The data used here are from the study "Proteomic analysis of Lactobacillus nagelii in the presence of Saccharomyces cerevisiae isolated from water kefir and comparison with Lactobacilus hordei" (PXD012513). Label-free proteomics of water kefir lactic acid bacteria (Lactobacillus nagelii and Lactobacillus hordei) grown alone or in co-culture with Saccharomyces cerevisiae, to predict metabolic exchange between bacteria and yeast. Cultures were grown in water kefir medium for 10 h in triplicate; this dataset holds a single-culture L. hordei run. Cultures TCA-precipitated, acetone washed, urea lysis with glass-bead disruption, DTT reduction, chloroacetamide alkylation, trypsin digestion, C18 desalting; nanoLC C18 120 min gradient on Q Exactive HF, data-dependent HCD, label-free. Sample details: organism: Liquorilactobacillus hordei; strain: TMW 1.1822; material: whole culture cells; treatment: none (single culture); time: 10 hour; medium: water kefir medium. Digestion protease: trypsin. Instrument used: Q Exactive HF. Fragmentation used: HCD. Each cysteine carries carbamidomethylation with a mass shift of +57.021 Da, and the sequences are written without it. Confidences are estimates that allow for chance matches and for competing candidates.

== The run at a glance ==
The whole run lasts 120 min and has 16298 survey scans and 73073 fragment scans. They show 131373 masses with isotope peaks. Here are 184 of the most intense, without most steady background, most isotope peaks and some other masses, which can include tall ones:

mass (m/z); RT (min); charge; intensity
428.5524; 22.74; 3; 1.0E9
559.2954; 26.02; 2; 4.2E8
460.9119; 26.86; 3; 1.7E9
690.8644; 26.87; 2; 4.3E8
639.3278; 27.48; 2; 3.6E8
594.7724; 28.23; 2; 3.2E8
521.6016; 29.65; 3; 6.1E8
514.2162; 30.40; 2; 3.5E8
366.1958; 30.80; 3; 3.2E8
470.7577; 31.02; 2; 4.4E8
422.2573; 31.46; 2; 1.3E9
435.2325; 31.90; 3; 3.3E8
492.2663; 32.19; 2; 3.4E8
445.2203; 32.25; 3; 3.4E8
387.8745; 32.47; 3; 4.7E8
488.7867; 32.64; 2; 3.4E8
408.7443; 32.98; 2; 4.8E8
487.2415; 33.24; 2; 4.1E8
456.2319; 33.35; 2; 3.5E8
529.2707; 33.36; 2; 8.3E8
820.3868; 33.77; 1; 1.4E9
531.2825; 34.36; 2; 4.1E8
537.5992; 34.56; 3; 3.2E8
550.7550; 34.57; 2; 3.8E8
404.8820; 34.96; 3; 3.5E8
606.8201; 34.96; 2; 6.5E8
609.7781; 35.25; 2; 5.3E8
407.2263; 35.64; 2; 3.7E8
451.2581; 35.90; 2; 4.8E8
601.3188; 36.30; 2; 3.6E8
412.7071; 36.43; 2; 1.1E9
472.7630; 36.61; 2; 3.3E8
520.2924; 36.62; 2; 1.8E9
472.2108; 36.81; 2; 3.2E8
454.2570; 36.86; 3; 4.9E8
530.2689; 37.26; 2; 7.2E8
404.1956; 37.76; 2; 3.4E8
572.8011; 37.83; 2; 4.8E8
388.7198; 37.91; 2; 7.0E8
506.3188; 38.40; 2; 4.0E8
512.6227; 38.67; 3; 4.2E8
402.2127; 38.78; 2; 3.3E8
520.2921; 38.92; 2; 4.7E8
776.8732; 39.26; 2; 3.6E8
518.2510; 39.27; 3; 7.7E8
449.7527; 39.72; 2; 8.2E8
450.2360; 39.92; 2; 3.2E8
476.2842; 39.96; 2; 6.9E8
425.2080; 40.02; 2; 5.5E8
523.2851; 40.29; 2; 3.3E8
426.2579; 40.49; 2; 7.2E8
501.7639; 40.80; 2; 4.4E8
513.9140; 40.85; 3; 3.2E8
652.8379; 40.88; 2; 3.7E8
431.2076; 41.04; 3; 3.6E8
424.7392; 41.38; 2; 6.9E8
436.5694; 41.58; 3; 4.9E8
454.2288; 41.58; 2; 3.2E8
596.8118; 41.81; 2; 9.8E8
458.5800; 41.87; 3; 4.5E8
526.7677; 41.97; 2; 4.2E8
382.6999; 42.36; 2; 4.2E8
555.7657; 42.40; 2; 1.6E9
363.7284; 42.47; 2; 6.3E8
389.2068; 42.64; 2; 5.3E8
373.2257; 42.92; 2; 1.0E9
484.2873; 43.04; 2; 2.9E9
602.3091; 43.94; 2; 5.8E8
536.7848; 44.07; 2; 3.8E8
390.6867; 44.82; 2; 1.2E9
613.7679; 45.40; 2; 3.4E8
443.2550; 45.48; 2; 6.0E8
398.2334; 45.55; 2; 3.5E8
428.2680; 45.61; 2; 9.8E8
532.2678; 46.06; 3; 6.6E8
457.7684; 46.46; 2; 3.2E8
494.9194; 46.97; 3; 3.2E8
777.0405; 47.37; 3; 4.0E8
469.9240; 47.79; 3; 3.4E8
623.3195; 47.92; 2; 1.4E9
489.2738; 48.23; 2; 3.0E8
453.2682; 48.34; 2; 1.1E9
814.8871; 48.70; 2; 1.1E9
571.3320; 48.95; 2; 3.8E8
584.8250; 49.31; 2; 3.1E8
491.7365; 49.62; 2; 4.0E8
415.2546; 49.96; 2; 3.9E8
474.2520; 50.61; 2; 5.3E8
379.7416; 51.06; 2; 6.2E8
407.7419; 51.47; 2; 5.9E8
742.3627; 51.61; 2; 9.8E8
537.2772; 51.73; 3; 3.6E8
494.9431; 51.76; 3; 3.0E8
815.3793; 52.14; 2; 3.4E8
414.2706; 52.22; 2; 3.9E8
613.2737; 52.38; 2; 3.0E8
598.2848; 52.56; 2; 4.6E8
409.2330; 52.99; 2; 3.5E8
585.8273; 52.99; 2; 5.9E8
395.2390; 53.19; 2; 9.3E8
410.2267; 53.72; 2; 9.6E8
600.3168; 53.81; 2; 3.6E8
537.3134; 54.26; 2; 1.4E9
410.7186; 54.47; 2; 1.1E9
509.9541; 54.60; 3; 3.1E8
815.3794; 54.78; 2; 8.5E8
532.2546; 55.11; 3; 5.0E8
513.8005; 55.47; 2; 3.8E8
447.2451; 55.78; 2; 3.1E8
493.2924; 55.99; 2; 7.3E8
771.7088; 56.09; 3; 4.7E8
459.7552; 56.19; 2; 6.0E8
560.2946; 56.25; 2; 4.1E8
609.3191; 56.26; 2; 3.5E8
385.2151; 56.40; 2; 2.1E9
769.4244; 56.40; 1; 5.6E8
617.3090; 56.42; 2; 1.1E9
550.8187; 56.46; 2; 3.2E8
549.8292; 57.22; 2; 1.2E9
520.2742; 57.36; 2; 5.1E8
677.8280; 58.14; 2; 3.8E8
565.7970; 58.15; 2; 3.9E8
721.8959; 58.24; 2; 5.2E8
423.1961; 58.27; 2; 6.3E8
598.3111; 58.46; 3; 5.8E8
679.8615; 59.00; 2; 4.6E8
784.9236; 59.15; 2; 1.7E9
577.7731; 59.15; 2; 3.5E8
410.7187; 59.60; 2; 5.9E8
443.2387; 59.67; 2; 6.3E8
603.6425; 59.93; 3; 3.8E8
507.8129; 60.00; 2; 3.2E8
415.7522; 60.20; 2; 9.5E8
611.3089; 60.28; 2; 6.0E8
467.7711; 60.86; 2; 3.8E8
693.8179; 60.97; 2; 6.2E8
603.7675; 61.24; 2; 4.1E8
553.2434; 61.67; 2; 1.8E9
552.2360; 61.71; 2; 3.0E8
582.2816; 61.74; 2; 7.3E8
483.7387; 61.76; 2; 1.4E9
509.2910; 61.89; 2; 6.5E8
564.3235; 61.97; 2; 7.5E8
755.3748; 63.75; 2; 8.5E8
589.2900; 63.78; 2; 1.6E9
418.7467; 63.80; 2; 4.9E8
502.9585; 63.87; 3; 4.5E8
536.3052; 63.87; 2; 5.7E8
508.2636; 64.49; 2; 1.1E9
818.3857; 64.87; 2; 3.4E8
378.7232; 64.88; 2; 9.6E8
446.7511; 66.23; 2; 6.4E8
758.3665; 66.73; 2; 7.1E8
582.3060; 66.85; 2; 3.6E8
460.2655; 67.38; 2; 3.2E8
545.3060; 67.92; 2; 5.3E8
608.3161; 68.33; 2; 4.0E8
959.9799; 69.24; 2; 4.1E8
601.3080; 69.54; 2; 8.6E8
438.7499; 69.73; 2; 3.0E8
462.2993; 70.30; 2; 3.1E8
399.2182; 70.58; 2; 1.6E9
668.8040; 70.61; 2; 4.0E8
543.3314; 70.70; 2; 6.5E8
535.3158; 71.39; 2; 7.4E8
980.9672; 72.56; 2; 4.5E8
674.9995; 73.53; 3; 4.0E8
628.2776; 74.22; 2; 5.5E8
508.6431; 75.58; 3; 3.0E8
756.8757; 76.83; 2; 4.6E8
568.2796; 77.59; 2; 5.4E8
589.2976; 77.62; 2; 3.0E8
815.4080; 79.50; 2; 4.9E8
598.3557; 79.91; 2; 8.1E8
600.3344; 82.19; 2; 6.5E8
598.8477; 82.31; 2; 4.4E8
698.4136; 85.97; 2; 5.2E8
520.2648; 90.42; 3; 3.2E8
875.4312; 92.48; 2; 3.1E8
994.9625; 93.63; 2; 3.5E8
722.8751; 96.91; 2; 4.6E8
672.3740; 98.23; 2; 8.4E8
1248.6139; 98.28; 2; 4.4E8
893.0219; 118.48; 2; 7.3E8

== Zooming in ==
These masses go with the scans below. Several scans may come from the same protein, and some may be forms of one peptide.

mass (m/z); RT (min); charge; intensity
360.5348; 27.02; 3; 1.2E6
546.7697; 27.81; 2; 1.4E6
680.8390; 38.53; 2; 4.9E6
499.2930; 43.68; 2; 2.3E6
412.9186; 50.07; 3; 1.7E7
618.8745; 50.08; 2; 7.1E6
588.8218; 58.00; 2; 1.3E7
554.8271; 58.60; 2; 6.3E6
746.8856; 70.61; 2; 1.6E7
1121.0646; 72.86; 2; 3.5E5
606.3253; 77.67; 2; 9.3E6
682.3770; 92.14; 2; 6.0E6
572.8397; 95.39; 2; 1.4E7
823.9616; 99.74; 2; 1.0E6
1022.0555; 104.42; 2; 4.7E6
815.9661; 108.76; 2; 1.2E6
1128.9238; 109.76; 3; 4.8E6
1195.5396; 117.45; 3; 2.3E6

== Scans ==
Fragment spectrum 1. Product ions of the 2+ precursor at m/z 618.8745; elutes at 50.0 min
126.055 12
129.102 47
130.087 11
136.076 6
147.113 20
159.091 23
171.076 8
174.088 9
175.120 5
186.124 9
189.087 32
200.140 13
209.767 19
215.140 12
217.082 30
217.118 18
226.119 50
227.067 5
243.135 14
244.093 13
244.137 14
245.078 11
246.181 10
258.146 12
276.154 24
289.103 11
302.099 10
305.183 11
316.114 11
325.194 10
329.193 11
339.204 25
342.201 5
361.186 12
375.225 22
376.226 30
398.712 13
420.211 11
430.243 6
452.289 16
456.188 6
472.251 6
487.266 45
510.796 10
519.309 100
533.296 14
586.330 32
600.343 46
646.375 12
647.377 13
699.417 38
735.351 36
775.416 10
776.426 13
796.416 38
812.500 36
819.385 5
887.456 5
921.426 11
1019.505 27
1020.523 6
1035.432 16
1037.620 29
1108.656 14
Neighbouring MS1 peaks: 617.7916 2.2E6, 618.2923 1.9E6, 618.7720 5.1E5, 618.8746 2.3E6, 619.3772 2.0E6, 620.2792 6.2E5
Peak annotations: y1 at 175.120 | y3 at 329.193 | y4 at 430.243 | y5 at 487.266 | y6 at 586.330 | y7 at 699.417 | y8 at 812.500 | y10 at 1037.620 | y10 2+ at 519.309 | y11 at 1108.656 | b2 at 200.140 | y10-NH3 2+ at 510.796 | int VGT at 258.146 | int PQI at 339.204 | int PQIL at 452.289
Best match: KAPQILVGTPGR, probability 99%
From: DEAD-box ATP-dependent RNA helicase CshA (cshA, A0A3S6QMX9, Liquorilactobacillus hordei)
Another precursor seems to contribute: SEDQELLDASK (2+, m/z 617.79): y1 at 147.113 | b2 at 217.082 | y3 at 305.183 | y4 at 420.211 | y5 at 533.296 | y6 at 646.375

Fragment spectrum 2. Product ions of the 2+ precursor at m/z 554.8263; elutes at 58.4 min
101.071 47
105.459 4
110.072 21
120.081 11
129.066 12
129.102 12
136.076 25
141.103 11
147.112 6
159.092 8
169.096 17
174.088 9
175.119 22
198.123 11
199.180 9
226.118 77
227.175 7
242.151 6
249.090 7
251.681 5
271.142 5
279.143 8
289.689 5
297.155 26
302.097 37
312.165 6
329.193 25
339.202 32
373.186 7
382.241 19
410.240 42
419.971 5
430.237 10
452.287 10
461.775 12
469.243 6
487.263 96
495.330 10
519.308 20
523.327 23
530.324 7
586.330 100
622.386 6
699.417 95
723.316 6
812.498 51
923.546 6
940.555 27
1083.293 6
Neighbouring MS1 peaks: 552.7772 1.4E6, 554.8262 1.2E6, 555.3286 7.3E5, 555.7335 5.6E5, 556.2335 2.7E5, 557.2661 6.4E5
Compared with scan 1, the neutral mass is about 128.10 Da lighter. Shared peaks include scan 1's y1, y3, y4, y5, y6, y7, y8 and y10 2+.
Peak annotations: y1 at 175.119 | y3 at 329.193 | y4 at 430.237 | y5 at 487.263 | y6 at 586.330 | y7 at 699.417 | y8 at 812.498 | y9 at 940.555 | y10 2+ at 519.308 | b2 at 169.096 | b3 at 297.155 | b4 at 410.240 | b5 at 523.327 | b6 at 622.386 | y3-NH3 at 312.165 | y9-H2O 2+ at 461.775 | b3-H2O at 279.143 | a2 at 141.103 | a5 at 495.330 | int PQ-CO at 198.123 | int IL-CO at 199.180 | int PQ at 226.118 | int IL at 227.175 | int QI at 242.151 | int PQI at 339.202 | int PQIL at 452.287 | immonium Q at 101.071
Best match: APQILVGTPGR, probability 99%
From: DEAD-box ATP-dependent RNA helicase CshA (cshA, A0A3S6QMX9, Liquorilactobacillus hordei)

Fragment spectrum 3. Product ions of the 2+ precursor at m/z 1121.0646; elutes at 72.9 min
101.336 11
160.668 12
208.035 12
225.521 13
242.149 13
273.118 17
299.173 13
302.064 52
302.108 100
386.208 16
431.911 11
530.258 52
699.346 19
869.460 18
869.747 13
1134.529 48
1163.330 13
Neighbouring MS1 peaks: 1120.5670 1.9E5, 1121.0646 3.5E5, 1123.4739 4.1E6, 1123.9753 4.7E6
Peak annotations: y7 at 699.346 | y9 at 869.460 | b3 at 273.118 | b4 at 386.208
Best match: SNAIVVTNDDQTLGIGAGQPNR picked at isotope +1, probability 55%
From: Bifunctional purine biosynthesis protein PurH (purH, A0A3Q8CX91, Liquorilactobacillus hordei), if the peptide is right

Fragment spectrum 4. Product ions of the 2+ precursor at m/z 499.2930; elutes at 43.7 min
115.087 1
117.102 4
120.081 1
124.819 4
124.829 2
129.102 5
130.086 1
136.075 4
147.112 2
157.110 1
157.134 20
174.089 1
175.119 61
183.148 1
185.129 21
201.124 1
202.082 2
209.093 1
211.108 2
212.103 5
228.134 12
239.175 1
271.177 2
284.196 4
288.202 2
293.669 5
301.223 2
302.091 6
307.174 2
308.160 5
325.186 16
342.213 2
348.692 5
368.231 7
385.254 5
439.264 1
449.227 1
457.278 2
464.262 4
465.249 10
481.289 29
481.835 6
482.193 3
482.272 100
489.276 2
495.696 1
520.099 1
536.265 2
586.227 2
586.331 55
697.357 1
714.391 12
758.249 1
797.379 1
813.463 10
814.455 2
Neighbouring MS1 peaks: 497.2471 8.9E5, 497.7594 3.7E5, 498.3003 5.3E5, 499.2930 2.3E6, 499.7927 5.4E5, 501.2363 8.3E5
Peak annotations: y1 at 175.119 | y2 at 288.202 | y5 at 489.276 | y6 at 586.331 | y6 2+ at 293.669 | y7 at 714.391 | y8 at 813.463 | b2 at 185.129 | b3 at 284.196 | y1-H2O at 157.110 | y2-NH3 at 271.177 | y7-NH3 at 697.357 | y7-H2O 2+ at 348.692 | a2 at 157.134 | int SI at 201.124 | int GGS at 202.082 | int PGG at 212.103 | int VQ at 228.134 | int VQP at 325.186
Best match: AIVQPGGSIR, probability 99%
From: Bifunctional purine biosynthesis protein PurH (purH, A0A3Q8CX91, Liquorilactobacillus hordei)

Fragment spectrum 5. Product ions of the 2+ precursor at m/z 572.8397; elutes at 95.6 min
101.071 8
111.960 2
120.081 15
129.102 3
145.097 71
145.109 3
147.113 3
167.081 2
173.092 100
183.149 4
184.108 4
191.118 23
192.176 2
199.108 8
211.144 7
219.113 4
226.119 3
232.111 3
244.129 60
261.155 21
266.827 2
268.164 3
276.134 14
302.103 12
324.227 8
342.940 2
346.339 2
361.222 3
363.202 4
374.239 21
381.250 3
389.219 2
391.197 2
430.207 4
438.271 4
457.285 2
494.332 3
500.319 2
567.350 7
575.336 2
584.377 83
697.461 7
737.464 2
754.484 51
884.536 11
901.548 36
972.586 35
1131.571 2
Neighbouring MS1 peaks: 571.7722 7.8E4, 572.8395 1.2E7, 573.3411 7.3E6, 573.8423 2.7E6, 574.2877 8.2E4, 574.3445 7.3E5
Peak annotations: y1 at 147.113 | y2 at 261.155 | y3 at 374.239 | y5 at 584.377 | y6 at 697.461 | y7 at 754.484 | y8 at 901.548 | y9 at 972.586 | b2 at 173.092 | b3 at 244.129 | b4 at 391.197 | y1-H2O at 129.102 | y5-NH3 at 567.350 | b3-H2O at 226.119 | b5-H2O at 430.207 | a2 at 145.097 | a4 at 363.202 | int LP-CO at 183.149 | int AF-CO at 191.118 | int LP at 211.144 | int AF at 219.113 | int GLP at 268.164 | int AFG at 276.134 | int LPI at 324.227 | int GLPI at 381.250 | int AFGL at 389.219 | int PILN at 438.271 | immonium F at 120.081
Best match: TAAFGLPILNK, probability 99%
From: DEAD-box ATP-dependent RNA helicase CshA (cshA, A0A3S6QMX9, Liquorilactobacillus hordei)

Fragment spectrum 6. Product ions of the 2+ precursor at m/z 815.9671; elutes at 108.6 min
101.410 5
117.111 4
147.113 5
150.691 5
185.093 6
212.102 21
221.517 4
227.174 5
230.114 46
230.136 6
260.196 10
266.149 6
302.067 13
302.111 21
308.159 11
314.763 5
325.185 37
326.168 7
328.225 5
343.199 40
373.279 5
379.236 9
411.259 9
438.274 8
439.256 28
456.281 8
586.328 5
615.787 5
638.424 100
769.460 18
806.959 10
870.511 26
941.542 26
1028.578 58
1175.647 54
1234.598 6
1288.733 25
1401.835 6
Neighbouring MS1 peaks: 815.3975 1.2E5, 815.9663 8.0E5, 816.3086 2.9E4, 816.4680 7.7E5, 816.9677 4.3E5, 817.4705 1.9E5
Peak annotations: y1 at 147.113 | y2 at 260.196 | y3 at 373.279 | y6 at 638.424 | y7 at 769.460 | y8 at 870.511 | y9 at 941.542 | y10 at 1028.578 | y11 at 1175.647 | y12 at 1288.733 | b2 at 230.114 | b3 at 343.199 | b4 at 456.281 | b2-H2O at 212.102 | b3-H2O at 325.185 | b3-NH3 at 326.168 | b4-H2O at 438.274 | b4-NH3 at 439.256 | b5-NH3 at 586.328 | prec-H2O 2+ at 806.959 | int LL at 227.174 | int PPA at 266.149 | int TLL at 328.225 | int PPAI at 379.236
Best match: QTLLFSATMPPAILK, probability 99%
From: DEAD-box ATP-dependent RNA helicase CshA (cshA, A0A3S6QMX9, Liquorilactobacillus hordei)

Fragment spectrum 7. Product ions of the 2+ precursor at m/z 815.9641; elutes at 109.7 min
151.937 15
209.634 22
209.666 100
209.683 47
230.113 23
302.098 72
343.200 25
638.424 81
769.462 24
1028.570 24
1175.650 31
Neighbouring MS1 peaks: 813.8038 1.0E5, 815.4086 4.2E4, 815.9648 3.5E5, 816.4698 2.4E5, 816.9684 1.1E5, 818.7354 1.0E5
Same precursor as scan 6. The peaks in common include that scan's b2, b3, y6, y7, y10 and y11.
Peak annotations: y6 at 638.424 | y7 at 769.462 | y10 at 1028.570 | y11 at 1175.650 | b2 at 230.113 | b3 at 343.200
Best match: QTLLFSATMPPAILK, probability 90%
From: DEAD-box ATP-dependent RNA helicase CshA (cshA, A0A3S6QMX9, Liquorilactobacillus hordei)

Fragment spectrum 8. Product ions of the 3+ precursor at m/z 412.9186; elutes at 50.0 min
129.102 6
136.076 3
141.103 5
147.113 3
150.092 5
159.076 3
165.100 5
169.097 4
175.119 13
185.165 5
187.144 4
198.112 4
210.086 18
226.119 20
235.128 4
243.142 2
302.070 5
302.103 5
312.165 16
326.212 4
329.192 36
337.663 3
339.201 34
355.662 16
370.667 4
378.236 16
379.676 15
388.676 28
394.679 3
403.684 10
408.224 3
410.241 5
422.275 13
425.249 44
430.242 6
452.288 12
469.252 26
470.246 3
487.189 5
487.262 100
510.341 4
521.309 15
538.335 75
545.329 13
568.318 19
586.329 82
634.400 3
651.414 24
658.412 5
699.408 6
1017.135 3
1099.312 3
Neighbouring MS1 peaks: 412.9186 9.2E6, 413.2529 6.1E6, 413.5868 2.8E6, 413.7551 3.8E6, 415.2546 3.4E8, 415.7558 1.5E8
The same neutral mass as scan 1, in a different charge state and at about the same time. The peaks in common include scan 1's y1, y3, y4, y5, y6 and y7.
Peak annotations: y1 at 175.119 | y3 at 329.192 | y3 2+ at 165.100 | y4 at 430.242 | y5 at 487.262 | y6 at 586.329 | y7 at 699.408 | b4 at 425.249 | b5 at 538.335 | b6 at 651.414 | b6 2+ at 326.212 | y3-NH3 at 312.165 | y5-H2O at 469.252 | y5-H2O 2+ at 235.128 | y6-H2O at 568.318 | b4-NH3 at 408.224 | b5-NH3 at 521.309 | a5 at 510.341 | int AP-CO at 141.103 | int GT at 159.076 | int AP at 169.097 | int PQ at 226.119 | int PQI at 339.201 | int APQI at 410.241 | int PQIL at 452.288
Best match: KAPQILVGTPGR, probability 99%
From: DEAD-box ATP-dependent RNA helicase CshA (cshA, A0A3S6QMX9, Liquorilactobacillus hordei)

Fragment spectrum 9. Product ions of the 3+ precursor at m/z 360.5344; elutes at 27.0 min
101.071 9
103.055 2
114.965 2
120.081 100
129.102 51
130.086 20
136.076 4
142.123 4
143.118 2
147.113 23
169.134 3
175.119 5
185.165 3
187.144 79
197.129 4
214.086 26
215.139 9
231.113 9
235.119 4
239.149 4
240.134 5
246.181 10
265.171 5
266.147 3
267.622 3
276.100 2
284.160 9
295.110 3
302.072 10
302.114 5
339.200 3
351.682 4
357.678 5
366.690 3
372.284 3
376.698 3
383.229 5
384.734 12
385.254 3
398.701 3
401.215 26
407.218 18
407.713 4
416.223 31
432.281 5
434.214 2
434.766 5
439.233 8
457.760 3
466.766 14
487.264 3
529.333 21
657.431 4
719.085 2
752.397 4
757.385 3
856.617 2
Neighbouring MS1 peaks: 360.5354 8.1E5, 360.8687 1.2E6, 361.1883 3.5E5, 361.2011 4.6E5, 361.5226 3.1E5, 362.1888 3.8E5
Peak annotations: y1 at 147.113 | y2 at 246.181 | y4 at 432.281 | y5 at 529.333 | y5 2+ at 265.171 | y6 at 657.431 | y8 2+ at 466.766 | b2 at 295.110 | y1-H2O at 129.102 | y1-NH3 at 130.086 | y7-NH3 2+ at 384.734 | y8-CH4SO 2+ at 434.766 | y8-H2O 2+ at 457.760 | b2-CH4SO at 231.113 | b4-CH4SO at 487.264 | b4-NH3 2+ at 267.622 | prec-CH4SO 3+ at 339.200 | int PSV-H2O at 266.147 | int PSV at 284.160 | int PSVV at 383.229 | immonium Q at 101.071 | immonium F at 120.081
Best match: FM[Oxidation]QKPSVVK, probability 99%
From: DEAD-box ATP-dependent RNA helicase CshA (cshA, A0A3S6QMX9, Liquorilactobacillus hordei)

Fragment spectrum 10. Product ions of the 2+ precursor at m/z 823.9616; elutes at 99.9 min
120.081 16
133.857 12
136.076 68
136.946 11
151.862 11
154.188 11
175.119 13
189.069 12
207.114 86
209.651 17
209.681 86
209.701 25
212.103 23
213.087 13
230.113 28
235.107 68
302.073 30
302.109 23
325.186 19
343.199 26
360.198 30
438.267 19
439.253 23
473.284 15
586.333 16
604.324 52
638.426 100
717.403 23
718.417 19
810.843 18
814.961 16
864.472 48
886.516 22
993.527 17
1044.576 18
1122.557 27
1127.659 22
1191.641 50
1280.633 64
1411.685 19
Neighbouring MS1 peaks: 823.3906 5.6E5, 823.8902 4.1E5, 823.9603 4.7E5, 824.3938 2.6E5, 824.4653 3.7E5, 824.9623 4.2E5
Against scan 6, the neutral mass is about 15.99 Da heavier. Recurring here: scan 6's b2, b3 and y6. Moved by the same mass: that scan's y8 to 886.516, y10 to 1044.576, y11 to 1191.641.
Peak annotations: y6 at 638.426 | y8 at 886.516 | y10 at 1044.576 | y11 at 1191.641 | b2 at 230.113 | b3 at 343.199 | b2-H2O at 212.103 | b2-NH3 at 213.087 | b3-H2O at 325.186 | b4-H2O at 438.267 | b4-NH3 at 439.253 | b5-NH3 at 586.333 | prec-H2O 2+ at 814.961 | immonium F at 120.081
Best match: QTLLFSATM[Oxidation]PPAILK, probability 90%
From: DEAD-box ATP-dependent RNA helicase CshA (cshA, A0A3S6QMX9, Liquorilactobacillus hordei)
Another precursor seems to contribute: AYMGTEEFLMLANR (2+, m/z 823.39): y1 at 175.119 | b2 at 235.107 | y3 at 360.198 | y4 at 473.284 | y5 at 604.324 | y7 at 864.472 | y8 at 993.527 | y9 at 1122.557 | y11 at 1280.633

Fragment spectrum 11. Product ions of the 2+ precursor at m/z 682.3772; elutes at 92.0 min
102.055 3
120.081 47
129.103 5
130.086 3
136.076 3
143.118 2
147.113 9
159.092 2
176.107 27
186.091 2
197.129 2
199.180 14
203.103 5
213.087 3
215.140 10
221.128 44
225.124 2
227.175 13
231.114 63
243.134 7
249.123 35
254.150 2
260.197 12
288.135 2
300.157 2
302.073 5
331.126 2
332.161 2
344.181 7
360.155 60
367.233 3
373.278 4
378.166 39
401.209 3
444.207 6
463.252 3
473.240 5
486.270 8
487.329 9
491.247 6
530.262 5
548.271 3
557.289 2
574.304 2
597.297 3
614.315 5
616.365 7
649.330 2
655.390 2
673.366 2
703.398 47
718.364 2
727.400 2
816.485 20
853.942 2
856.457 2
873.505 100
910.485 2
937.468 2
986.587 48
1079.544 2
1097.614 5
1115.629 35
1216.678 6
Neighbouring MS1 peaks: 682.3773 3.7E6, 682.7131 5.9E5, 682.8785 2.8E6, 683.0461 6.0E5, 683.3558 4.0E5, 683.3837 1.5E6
Peak annotations: y1 at 147.113 | y2 at 260.197 | y3 at 373.278 | y5 at 616.365 | y6 at 703.398 | y7 at 816.485 | y8 at 873.505 | y9 at 986.587 | y10 at 1115.629 | y11 at 1216.678 | b2 at 249.123 | b3 at 378.166 | b4 at 491.247 | b5 at 548.271 | y1-H2O at 129.103 | y1-NH3 at 130.086 | y10-H2O at 1097.614 | b2-H2O at 231.114 | b3-H2O at 360.155 | b4-H2O at 473.240 | b5-H2O at 530.262 | a2 at 221.128 | a4 at 463.252 | prec-H2O 2+ at 673.366 | int IL-CO at 199.180 | int EL-CO at 215.140 | int EL-H2O at 225.124 | int IL at 227.175 | int EL at 243.134 | int ELG at 300.157 | int SEN at 331.126 | int TEL at 344.181 | int LSEN at 444.207 | immonium E at 102.055 | immonium F at 120.081
Best match: FTELGLSENILK, probability 99%
From: DEAD-box ATP-dependent RNA helicase CshA (cshA, A0A3S6QMX9, Liquorilactobacillus hordei)

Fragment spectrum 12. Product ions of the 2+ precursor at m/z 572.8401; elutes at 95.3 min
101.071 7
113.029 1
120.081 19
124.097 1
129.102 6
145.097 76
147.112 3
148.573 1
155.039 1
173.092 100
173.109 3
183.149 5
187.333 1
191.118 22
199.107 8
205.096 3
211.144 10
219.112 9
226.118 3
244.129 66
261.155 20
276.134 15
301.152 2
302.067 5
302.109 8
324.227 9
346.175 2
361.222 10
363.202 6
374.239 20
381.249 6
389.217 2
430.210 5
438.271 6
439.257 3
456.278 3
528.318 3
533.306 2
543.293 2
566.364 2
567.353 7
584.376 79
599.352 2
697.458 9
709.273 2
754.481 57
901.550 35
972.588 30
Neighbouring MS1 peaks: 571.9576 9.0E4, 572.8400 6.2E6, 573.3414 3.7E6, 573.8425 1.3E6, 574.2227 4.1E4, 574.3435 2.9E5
The same precursor as scan 5 and at about the same time. The peaks in common include that scan's y1, y2, y3, y5, y6, y7, y8 and y9.
Peak annotations: y1 at 147.112 | y2 at 261.155 | y3 at 374.239 | y5 at 584.376 | y6 at 697.458 | y7 at 754.481 | y8 at 901.550 | y9 at 972.588 | b2 at 173.092 | b3 at 244.129 | y1-H2O at 129.102 | y5-NH3 at 567.353 | b3-H2O at 226.118 | b5-H2O at 430.210 | b6-H2O at 543.293 | a2 at 145.097 | int LP-CO at 183.149 | int AF-CO at 191.118 | int FG at 205.096 | int LP at 211.144 | int AF at 219.112 | int AFG at 276.134 | int LPI at 324.227 | int GLPI at 381.249 | int AFGL at 389.217 | int PILN at 438.271 | immonium F at 120.081
Best match: TAAFGLPILNK, probability 99%
From: DEAD-box ATP-dependent RNA helicase CshA (cshA, A0A3S6QMX9, Liquorilactobacillus hordei)

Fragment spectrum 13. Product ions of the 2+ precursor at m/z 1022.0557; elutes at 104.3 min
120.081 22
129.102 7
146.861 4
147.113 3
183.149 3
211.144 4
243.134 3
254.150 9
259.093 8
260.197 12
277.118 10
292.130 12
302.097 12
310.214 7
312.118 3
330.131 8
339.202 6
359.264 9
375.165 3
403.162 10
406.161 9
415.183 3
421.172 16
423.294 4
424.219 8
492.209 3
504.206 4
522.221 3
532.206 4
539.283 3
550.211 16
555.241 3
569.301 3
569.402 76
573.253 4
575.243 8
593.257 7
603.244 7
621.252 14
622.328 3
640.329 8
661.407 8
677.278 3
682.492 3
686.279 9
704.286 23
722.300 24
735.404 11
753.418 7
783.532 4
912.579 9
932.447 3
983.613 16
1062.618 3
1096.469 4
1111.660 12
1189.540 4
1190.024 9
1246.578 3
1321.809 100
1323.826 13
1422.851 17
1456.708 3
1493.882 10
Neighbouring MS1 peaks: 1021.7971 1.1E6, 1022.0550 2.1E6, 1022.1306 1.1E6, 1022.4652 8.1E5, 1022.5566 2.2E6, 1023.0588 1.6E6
Peak annotations: y1 at 147.113 | y2 at 260.197 | y3 at 359.264 | y5 at 569.402 | y6 at 682.492 | y7 at 783.532 | y8 at 912.579 | y9 at 983.613 | y10 at 1111.660 | y12 at 1321.809 | y12 2+ at 661.407 | y13 at 1422.851 | y14 at 1493.882 | b3 at 292.130 | b4 at 421.172 | b5 at 550.211 | b6 at 621.252 | b7 at 722.300 | y1-H2O at 129.102 | b4-H2O at 403.162 | b5-H2O at 532.206 | b6-H2O at 603.244 | b7-H2O at 704.286 | b14-H2O at 1456.708 | a5 at 522.221 | a6 at 593.257 | int PI-CO at 183.149 | int PI at 211.144 | int EE at 259.093 | int FE at 277.118 | int PLV at 310.214 | int EEA-H2O at 312.118 | int EEA at 330.131 | int PIQ at 339.202 | int FEE at 406.161 | int IPLV at 423.294 | int PIQAE at 539.283 | int PIQAET at 640.329 | immonium F at 120.081
Best match: SGFEEATPIQAETIPLVLK, probability 99%
From: DEAD-box ATP-dependent RNA helicase CshA (cshA, A0A3S6QMX9, Liquorilactobacillus hordei)

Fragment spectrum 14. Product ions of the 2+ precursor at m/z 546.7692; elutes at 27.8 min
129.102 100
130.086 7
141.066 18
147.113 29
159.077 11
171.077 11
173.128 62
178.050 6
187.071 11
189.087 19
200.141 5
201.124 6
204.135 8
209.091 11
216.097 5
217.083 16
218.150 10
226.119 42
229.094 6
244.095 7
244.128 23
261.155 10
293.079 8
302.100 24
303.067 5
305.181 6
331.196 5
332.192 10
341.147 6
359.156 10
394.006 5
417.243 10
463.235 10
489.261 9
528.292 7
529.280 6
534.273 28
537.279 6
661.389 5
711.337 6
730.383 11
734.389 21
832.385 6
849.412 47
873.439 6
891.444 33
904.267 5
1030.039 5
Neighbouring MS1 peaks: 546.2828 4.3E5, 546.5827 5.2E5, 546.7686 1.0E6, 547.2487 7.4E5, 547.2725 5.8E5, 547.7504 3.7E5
Peak annotations: y1 at 147.113 | y2 at 261.155 | y3 at 332.192 | y4 at 463.235 | y5 at 534.273 | y7 at 734.389 | y8 at 849.412 | y9 2+ at 489.261 | b2 at 244.128 | b3 at 359.156 | b8 at 832.385 | y1-H2O at 129.102 | y1-NH3 at 130.086 | b2-H2O at 226.119 | b3-H2O at 341.147
Best match: DKDSIAMANK, probability 99%
From: Bifunctional purine biosynthesis protein PurH (purH, A0A3Q8CX91, Liquorilactobacillus hordei)

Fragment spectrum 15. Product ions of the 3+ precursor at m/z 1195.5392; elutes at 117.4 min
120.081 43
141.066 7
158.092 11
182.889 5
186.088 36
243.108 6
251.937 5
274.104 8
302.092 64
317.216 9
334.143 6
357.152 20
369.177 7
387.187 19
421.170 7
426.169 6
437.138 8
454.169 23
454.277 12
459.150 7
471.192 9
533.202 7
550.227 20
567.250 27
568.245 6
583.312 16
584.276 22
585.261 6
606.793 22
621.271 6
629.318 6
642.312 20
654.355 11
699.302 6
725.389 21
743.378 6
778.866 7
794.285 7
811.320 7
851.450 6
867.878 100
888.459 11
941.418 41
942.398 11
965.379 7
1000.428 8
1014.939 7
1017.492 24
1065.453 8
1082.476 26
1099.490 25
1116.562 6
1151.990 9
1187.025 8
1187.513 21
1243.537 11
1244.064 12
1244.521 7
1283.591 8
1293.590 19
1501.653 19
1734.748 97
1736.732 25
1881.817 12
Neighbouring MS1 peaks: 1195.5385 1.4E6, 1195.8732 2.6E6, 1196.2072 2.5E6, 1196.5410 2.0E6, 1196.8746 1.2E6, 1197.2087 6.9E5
Peak annotations: y3 at 317.216 | y4 at 454.277 | y5 at 583.312 | y6 at 654.355 | y7 at 725.389 | y8 at 888.459 | y9 at 1017.492 | y10 at 1116.562 | y15 at 1734.748 | y15 2+ at 867.878 | y16 at 1881.817 | y16 2+ at 941.418 | y17 2+ at 1014.939 | y21 2+ at 1187.025 | y22 2+ at 1243.537 | b2 at 186.088 | b3 at 243.108 | b4 at 357.152 | b5 at 471.192 | b6 at 584.276 | b7 at 699.302 | b10 at 1000.428 | b11 at 1099.490 | b5-NH3 at 454.169 | b6-NH3 at 567.250 | b8-NH3 at 811.320 | b11-NH3 at 1082.476 | a2 at 158.092 | int ASD at 274.104 | int LASD at 387.187 | int SDAF at 421.170 | int PMDD at 459.150 | immonium F at 120.081
Best match: NAGNNLDETAVLASDAFFPMDDCVEYAAEHGIK, probability 99%
From: Bifunctional purine biosynthesis protein PurH (purH, A0A3Q8CX91, Liquorilactobacillus hordei)

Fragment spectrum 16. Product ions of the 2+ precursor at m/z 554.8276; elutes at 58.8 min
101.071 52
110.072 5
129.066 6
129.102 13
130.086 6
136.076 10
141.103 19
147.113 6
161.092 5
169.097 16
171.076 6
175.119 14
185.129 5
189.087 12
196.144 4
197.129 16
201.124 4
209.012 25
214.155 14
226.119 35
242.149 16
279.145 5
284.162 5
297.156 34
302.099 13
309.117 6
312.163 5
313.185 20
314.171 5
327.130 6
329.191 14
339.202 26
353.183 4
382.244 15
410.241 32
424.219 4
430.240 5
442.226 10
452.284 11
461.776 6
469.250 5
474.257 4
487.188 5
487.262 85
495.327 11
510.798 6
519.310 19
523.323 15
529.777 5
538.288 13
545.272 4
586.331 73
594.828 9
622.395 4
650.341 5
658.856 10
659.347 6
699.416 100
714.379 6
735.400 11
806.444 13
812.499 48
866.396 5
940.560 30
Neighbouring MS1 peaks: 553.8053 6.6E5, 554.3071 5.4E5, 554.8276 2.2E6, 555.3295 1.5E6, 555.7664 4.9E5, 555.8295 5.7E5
Same precursor as scan 2 and at about the same time. Recurring here: that scan's y3, y4, y5, y6, y7, y8, y9 and y10 2+.
Peak annotations: y1 at 175.119 | y3 at 329.191 | y4 at 430.240 | y5 at 487.262 | y6 at 586.331 | y7 at 699.416 | y8 at 812.499 | y9 at 940.560 | y10 2+ at 519.310 | b2 at 169.097 | b3 at 297.156 | b4 at 410.241 | b5 at 523.323 | b6 at 622.395 | y3-NH3 at 312.163 | y5-H2O at 469.250 | y9-H2O 2+ at 461.776 | y10-NH3 2+ at 510.798 | b3-H2O at 279.145 | a2 at 141.103 | a4 at 382.244 | a5 at 495.327 | int QI-CO at 214.155 | int PQ at 226.119 | int QI at 242.149 | int PQI at 339.202 | int PQIL at 452.284 | immonium Q at 101.071
Best match: APQILVGTPGR, probability 99%
From: DEAD-box ATP-dependent RNA helicase CshA (cshA, A0A3S6QMX9, Liquorilactobacillus hordei)

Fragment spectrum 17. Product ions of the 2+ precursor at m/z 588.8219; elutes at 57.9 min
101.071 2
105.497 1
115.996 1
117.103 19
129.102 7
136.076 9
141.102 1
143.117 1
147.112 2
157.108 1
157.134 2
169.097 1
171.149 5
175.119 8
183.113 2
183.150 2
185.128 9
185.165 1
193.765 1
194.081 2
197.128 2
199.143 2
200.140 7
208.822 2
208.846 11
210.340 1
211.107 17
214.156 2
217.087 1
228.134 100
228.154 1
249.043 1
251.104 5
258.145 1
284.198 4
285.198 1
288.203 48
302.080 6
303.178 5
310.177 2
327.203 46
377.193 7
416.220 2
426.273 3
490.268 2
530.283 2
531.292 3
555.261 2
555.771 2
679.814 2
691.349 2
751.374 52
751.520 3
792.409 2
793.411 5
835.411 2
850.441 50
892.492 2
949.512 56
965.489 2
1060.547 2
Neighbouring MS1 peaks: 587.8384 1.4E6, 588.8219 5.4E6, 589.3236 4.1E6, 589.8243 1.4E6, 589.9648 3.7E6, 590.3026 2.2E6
Peak annotations: y1 at 175.119 | y2 at 288.203 | y5 at 531.292 | y7 at 751.374 | y8 at 850.441 | y9 at 949.512 | b2 at 228.134 | b3 at 327.203 | b4 at 426.273 | y1-H2O at 157.108 | y10-NH3 at 1060.547 | y10-H2O 2+ at 530.283 | b2-NH3 at 211.107 | b3-NH3 at 310.177 | a2 at 200.140 | int VV-CO at 171.149 | int VV at 199.143 | int QVVY at 490.268 | immonium Q at 101.071 | immonium Y at 136.076
Best match: VQVVYGGADIR, probability 99%
From: DEAD-box ATP-dependent RNA helicase CshA (cshA, A0A3S6QMX9, Liquorilactobacillus hordei)

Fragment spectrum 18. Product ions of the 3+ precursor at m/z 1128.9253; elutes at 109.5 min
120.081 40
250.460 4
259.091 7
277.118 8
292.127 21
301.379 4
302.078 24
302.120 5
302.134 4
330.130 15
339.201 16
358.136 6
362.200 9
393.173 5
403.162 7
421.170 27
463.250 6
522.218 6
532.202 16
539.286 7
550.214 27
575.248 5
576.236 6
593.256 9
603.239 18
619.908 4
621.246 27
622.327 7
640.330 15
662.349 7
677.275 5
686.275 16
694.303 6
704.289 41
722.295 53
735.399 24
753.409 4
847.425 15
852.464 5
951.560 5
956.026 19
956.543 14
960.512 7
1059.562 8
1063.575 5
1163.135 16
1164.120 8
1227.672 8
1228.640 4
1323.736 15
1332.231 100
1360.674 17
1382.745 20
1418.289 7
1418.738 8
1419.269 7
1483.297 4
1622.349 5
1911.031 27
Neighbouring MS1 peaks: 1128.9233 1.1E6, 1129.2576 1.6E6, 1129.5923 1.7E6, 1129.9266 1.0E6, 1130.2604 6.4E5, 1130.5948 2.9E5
Compared with scan 13, this peptide measures about 1341.66 Da heavier. The peaks in common include that scan's b3, b4, b5, b6 and b7. Shifted by that mass, divided by the ion's charge: scan 13's y5 to 1911.031 (y19 here), y12 2+ to 1332.231 (y26 2+ here).
Peak annotations: y4 at 362.200 | y5 at 463.250 | y7 at 662.349 | y9 at 847.425 | y10 at 960.512 | y11 at 1059.562 | y14 at 1360.674 | y19 at 1911.031 | y19 2+ at 956.026 | y23 2+ at 1163.135 | y26 2+ at 1332.231 | y27 2+ at 1382.745 | y28 2+ at 1418.289 | b3 at 292.127 | b4 at 421.170 | b5 at 550.214 | b6 at 621.246 | b7 at 722.295 | y26-NH3 2+ at 1323.736 | b4-H2O at 403.162 | b5-H2O at 532.202 | b6-H2O at 603.239 | b7-H2O at 704.289 | a4 at 393.173 | a5 at 522.218 | a6 at 593.256 | a7 at 694.303 | int EE at 259.091 | int FE at 277.118 | int EAT at 302.134 | int EEA at 330.130 | int PIQ at 339.201 | int PIQAET at 640.330 | immonium F at 120.081
Best match: SGFEEATPIQAETIPLVLKGEDVIGQAQTGTGK, probability 90%
From: DEAD-box ATP-dependent RNA helicase CshA (cshA, A0A3S6QMX9, Liquorilactobacillus hordei)

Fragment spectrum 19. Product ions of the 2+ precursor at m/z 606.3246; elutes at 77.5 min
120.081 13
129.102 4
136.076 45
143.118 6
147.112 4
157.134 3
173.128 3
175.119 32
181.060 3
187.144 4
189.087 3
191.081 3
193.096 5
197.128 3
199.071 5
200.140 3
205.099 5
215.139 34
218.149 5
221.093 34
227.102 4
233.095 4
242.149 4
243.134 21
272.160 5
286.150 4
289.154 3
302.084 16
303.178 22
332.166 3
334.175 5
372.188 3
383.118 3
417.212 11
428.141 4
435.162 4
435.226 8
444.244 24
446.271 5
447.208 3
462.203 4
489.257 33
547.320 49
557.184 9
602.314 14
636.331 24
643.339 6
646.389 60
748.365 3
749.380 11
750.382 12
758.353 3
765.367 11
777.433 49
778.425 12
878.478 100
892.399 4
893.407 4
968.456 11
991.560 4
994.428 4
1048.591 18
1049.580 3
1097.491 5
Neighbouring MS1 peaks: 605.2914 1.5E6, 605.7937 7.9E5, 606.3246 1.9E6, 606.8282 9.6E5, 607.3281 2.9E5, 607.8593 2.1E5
Peak annotations: y1 at 175.119 | y4 at 446.271 | y5 at 547.320 | y6 at 646.389 | y7 at 777.433 | y8 at 878.478 | y9 at 991.560 | y10 at 1048.591 | b2 at 221.093 | b3 at 334.175 | b4 at 435.226 | b4-H2O at 417.212 | b7-H2O at 748.365 | a2 at 193.096 | int IT-CO at 187.144 | int IT-H2O at 197.128 | int TM-CO at 205.099 | int IT at 215.139 | int TM at 233.095 | int GIT at 272.160 | int TMV at 332.166 | immonium Y at 136.076
Best match: YGITMVTTGIR, probability 99%
From: Bifunctional purine biosynthesis protein PurH (purH, A0A3Q8CX91, Liquorilactobacillus hordei)

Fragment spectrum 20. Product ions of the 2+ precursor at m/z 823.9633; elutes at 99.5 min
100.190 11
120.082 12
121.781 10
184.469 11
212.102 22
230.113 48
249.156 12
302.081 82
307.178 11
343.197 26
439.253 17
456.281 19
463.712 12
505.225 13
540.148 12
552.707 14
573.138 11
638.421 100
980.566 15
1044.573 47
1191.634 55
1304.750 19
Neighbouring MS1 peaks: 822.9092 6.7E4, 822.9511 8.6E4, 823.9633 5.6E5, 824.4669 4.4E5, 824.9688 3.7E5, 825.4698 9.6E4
The same precursor as scan 10 and at about the same time. Recurring here: scan 10's b2, b3, y6, y10 and y11.
Peak annotations: y6 at 638.421 | y10 at 1044.573 | y11 at 1191.634 | b2 at 230.113 | b3 at 343.197 | b4 at 456.281 | b2-H2O at 212.102 | b4-NH3 at 439.253 | immonium F at 120.082
Best match: QTLLFSATM[Oxidation]PPAILK, probability 90%
From: DEAD-box ATP-dependent RNA helicase CshA (cshA, A0A3S6QMX9, Liquorilactobacillus hordei)

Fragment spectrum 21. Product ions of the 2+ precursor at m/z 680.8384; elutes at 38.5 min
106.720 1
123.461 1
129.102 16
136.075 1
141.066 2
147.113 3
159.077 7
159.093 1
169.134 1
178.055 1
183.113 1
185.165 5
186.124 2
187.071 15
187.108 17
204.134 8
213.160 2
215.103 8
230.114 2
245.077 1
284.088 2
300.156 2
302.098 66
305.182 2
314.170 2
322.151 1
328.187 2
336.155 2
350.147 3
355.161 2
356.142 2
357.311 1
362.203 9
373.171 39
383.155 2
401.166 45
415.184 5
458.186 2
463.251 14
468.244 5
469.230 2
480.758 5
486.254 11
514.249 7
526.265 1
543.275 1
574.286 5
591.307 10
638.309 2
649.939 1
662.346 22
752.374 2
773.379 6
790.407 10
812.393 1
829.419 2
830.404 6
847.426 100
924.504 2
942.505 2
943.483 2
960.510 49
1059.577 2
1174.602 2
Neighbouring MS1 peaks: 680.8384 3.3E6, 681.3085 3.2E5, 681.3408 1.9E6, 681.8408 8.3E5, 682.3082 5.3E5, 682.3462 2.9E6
Against scan 18, this peptide measures about 2024.09 Da lighter. Shared peaks include scan 18's y4, y5, y7, y9, y10 and y11.
Peak annotations: y1 at 147.113 | y2 at 204.134 | y3 at 305.182 | y4 at 362.203 | y5 at 463.251 | y6 at 591.307 | y7 at 662.346 | y8 at 790.407 | y9 at 847.426 | y10 at 960.510 | y10 2+ at 480.758 | y11 at 1059.577 | y12 at 1174.602 | b2 at 187.071 | b3 at 302.098 | b4 at 401.166 | b5 at 514.249 | y1-H2O at 129.102 | y2-H2O at 186.124 | y2-NH3 at 187.108 | y6-NH3 at 574.286 | y8-NH3 at 773.379 | y9-H2O at 829.419 | y9-NH3 at 830.404 | y10-H2O at 942.505 | y10-NH3 at 943.483 | b3-H2O at 284.088 | b4-H2O at 383.155 | a2 at 159.077 | a4 at 373.171 | a5 at 486.254 | int VI-CO at 185.165 | int VI at 213.160 | int DV at 215.103 | int QT at 230.114 | int ED at 245.077 | int DVI at 328.187
Best match: GEDVIGQAQTGTGK, probability 99%
From: DEAD-box ATP-dependent RNA helicase CshA (cshA, A0A3S6QMX9, Liquorilactobacillus hordei)

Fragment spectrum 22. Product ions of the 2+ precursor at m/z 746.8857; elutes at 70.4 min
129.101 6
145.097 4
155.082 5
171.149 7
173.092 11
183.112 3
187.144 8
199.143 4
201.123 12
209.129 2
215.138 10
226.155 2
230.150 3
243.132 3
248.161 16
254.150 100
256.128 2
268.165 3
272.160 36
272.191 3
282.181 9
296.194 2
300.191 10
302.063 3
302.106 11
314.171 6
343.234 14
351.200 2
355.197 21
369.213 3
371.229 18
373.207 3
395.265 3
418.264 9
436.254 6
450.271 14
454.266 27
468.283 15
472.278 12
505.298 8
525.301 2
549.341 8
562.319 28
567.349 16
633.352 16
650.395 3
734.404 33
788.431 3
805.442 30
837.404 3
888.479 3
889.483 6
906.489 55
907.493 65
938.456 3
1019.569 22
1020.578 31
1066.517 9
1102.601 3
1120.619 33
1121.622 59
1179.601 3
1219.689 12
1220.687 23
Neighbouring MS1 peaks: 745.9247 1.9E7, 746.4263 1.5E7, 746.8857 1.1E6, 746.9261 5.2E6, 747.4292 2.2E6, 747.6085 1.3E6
Peak annotations: y6 at 837.404 | y7 at 938.456 | y8 at 1066.517 | y9 at 1179.601 | b2 at 243.132 | b3 at 314.171 | a2 at 215.138
Best match: ELAIQTQEELYR, probability 85%
From: DEAD-box ATP-dependent RNA helicase CshA (cshA, A0A3S6QMX9, Liquorilactobacillus hordei)
Another precursor seems to contribute: ATVVTITATAGSGLTK (2+, m/z 745.92): b2 at 173.092 | y2 at 248.161 | b3 at 272.160 | b4 at 371.229 | y4 at 418.264 | b5 at 472.278 | y5 at 505.298 | y6 at 562.319 | y7 at 633.352 | y8 at 734.404 | y9 at 805.442 | y10 at 906.489 | y11 at 1019.569 | y12 at 1120.619 | y13 at 1219.689

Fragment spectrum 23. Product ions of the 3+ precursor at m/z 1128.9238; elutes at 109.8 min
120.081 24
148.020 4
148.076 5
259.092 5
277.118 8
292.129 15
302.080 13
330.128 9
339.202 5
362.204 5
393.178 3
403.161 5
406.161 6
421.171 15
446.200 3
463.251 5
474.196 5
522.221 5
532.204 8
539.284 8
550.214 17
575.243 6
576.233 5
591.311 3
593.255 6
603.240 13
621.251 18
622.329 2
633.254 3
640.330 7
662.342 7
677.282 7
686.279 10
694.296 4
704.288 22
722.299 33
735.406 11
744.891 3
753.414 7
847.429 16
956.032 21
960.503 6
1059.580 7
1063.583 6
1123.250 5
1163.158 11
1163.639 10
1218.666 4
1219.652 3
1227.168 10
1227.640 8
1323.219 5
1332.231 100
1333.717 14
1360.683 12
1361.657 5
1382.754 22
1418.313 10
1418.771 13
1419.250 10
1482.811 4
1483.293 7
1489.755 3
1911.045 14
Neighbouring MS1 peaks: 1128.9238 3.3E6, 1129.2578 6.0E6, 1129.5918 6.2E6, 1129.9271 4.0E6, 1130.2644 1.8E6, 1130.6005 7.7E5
The same precursor as scan 18 and at about the same time. Shared peaks include that scan's y9, y10, y11, y14, y19, y19 2+, y26 2+ and y27 2+.
Peak annotations: y4 at 362.204 | y5 at 463.251 | y6 at 591.311 | y7 at 662.342 | y9 at 847.429 | y10 at 960.503 | y11 at 1059.580 | y14 at 1360.683 | y15 2+ at 744.891 | y19 at 1911.045 | y19 2+ at 956.032 | y24 2+ at 1227.168 | y26 2+ at 1332.231 | y27 2+ at 1382.754 | y29 2+ at 1482.811 | b3 at 292.129 | b4 at 421.171 | b5 at 550.214 | b6 at 621.251 | b7 at 722.299 | y24-NH3 2+ at 1218.666 | y26-H2O 2+ at 1323.219 | b4-H2O at 403.161 | b5-H2O at 532.204 | b6-H2O at 603.240 | b7-H2O at 704.288 | a4 at 393.178 | a5 at 522.221 | a6 at 593.255 | prec-NH3 3+ at 1123.250 | int EE at 259.092 | int FE at 277.118 | int EEA at 330.128 | int PIQ at 339.202 | int FEE at 406.161 | int PIQAE at 539.284 | int PIQAET at 640.330 | immonium F at 120.081
Best match: SGFEEATPIQAETIPLVLKGEDVIGQAQTGTGK, probability 99%
From: DEAD-box ATP-dependent RNA helicase CshA (cshA, A0A3S6QMX9, Liquorilactobacillus hordei)

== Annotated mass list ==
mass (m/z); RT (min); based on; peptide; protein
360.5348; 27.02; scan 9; FM[Oxidation]QKPSVVK; cshA
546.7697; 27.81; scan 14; DKDSIAMANK; purH
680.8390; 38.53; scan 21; GEDVIGQAQTGTGK; cshA
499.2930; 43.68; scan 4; AIVQPGGSIR; purH
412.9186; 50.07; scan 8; KAPQILVGTPGR; cshA
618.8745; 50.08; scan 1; KAPQILVGTPGR; cshA
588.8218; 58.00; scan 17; VQVVYGGADIR; cshA
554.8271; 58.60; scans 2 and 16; APQILVGTPGR; cshA
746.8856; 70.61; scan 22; ELAIQTQEELYR; cshA
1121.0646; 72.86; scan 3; SNAIVVTNDDQTLGIGAGQPNR picked at isotope +1 (uncertain); purH, if the peptide is right
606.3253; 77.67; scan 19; YGITMVTTGIR; purH
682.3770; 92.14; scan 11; FTELGLSENILK; cshA
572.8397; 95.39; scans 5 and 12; TAAFGLPILNK; cshA
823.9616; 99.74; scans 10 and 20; QTLLFSATM[Oxidation]PPAILK; cshA
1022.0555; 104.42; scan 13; SGFEEATPIQAETIPLVLK; cshA
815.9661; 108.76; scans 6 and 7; QTLLFSATMPPAILK; cshA
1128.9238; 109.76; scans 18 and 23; SGFEEATPIQAETIPLVLKGEDVIGQAQTGTGK; cshA
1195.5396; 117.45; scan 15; NAGNNLDETAVLASDAFFPMDDCVEYAAEHGIK; purH

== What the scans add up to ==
- Scans 1, 2, 5, 6, 7, 8, 9, 10, 11, 12, 13, 16, 17, 18, 20, 21, 22 and 23: 11 peptides of DEAD-box ATP-dependent RNA helicase CshA (cshA, A0A3S6QMX9, Liquorilactobacillus hordei). These scans cover residues 3-14, 19-62, 80-91, 100-110, 118-129, 176-190 and 195-203 of its 505 residues.
- Scans 4, 14, 15 and 19: 4 peptides of Bifunctional purine biosynthesis protein PurH (purH, A0A3Q8CX91, Liquorilactobacillus hordei). These scans cover residues 445-508 of its 512 residues. Scan 3 may belong here too.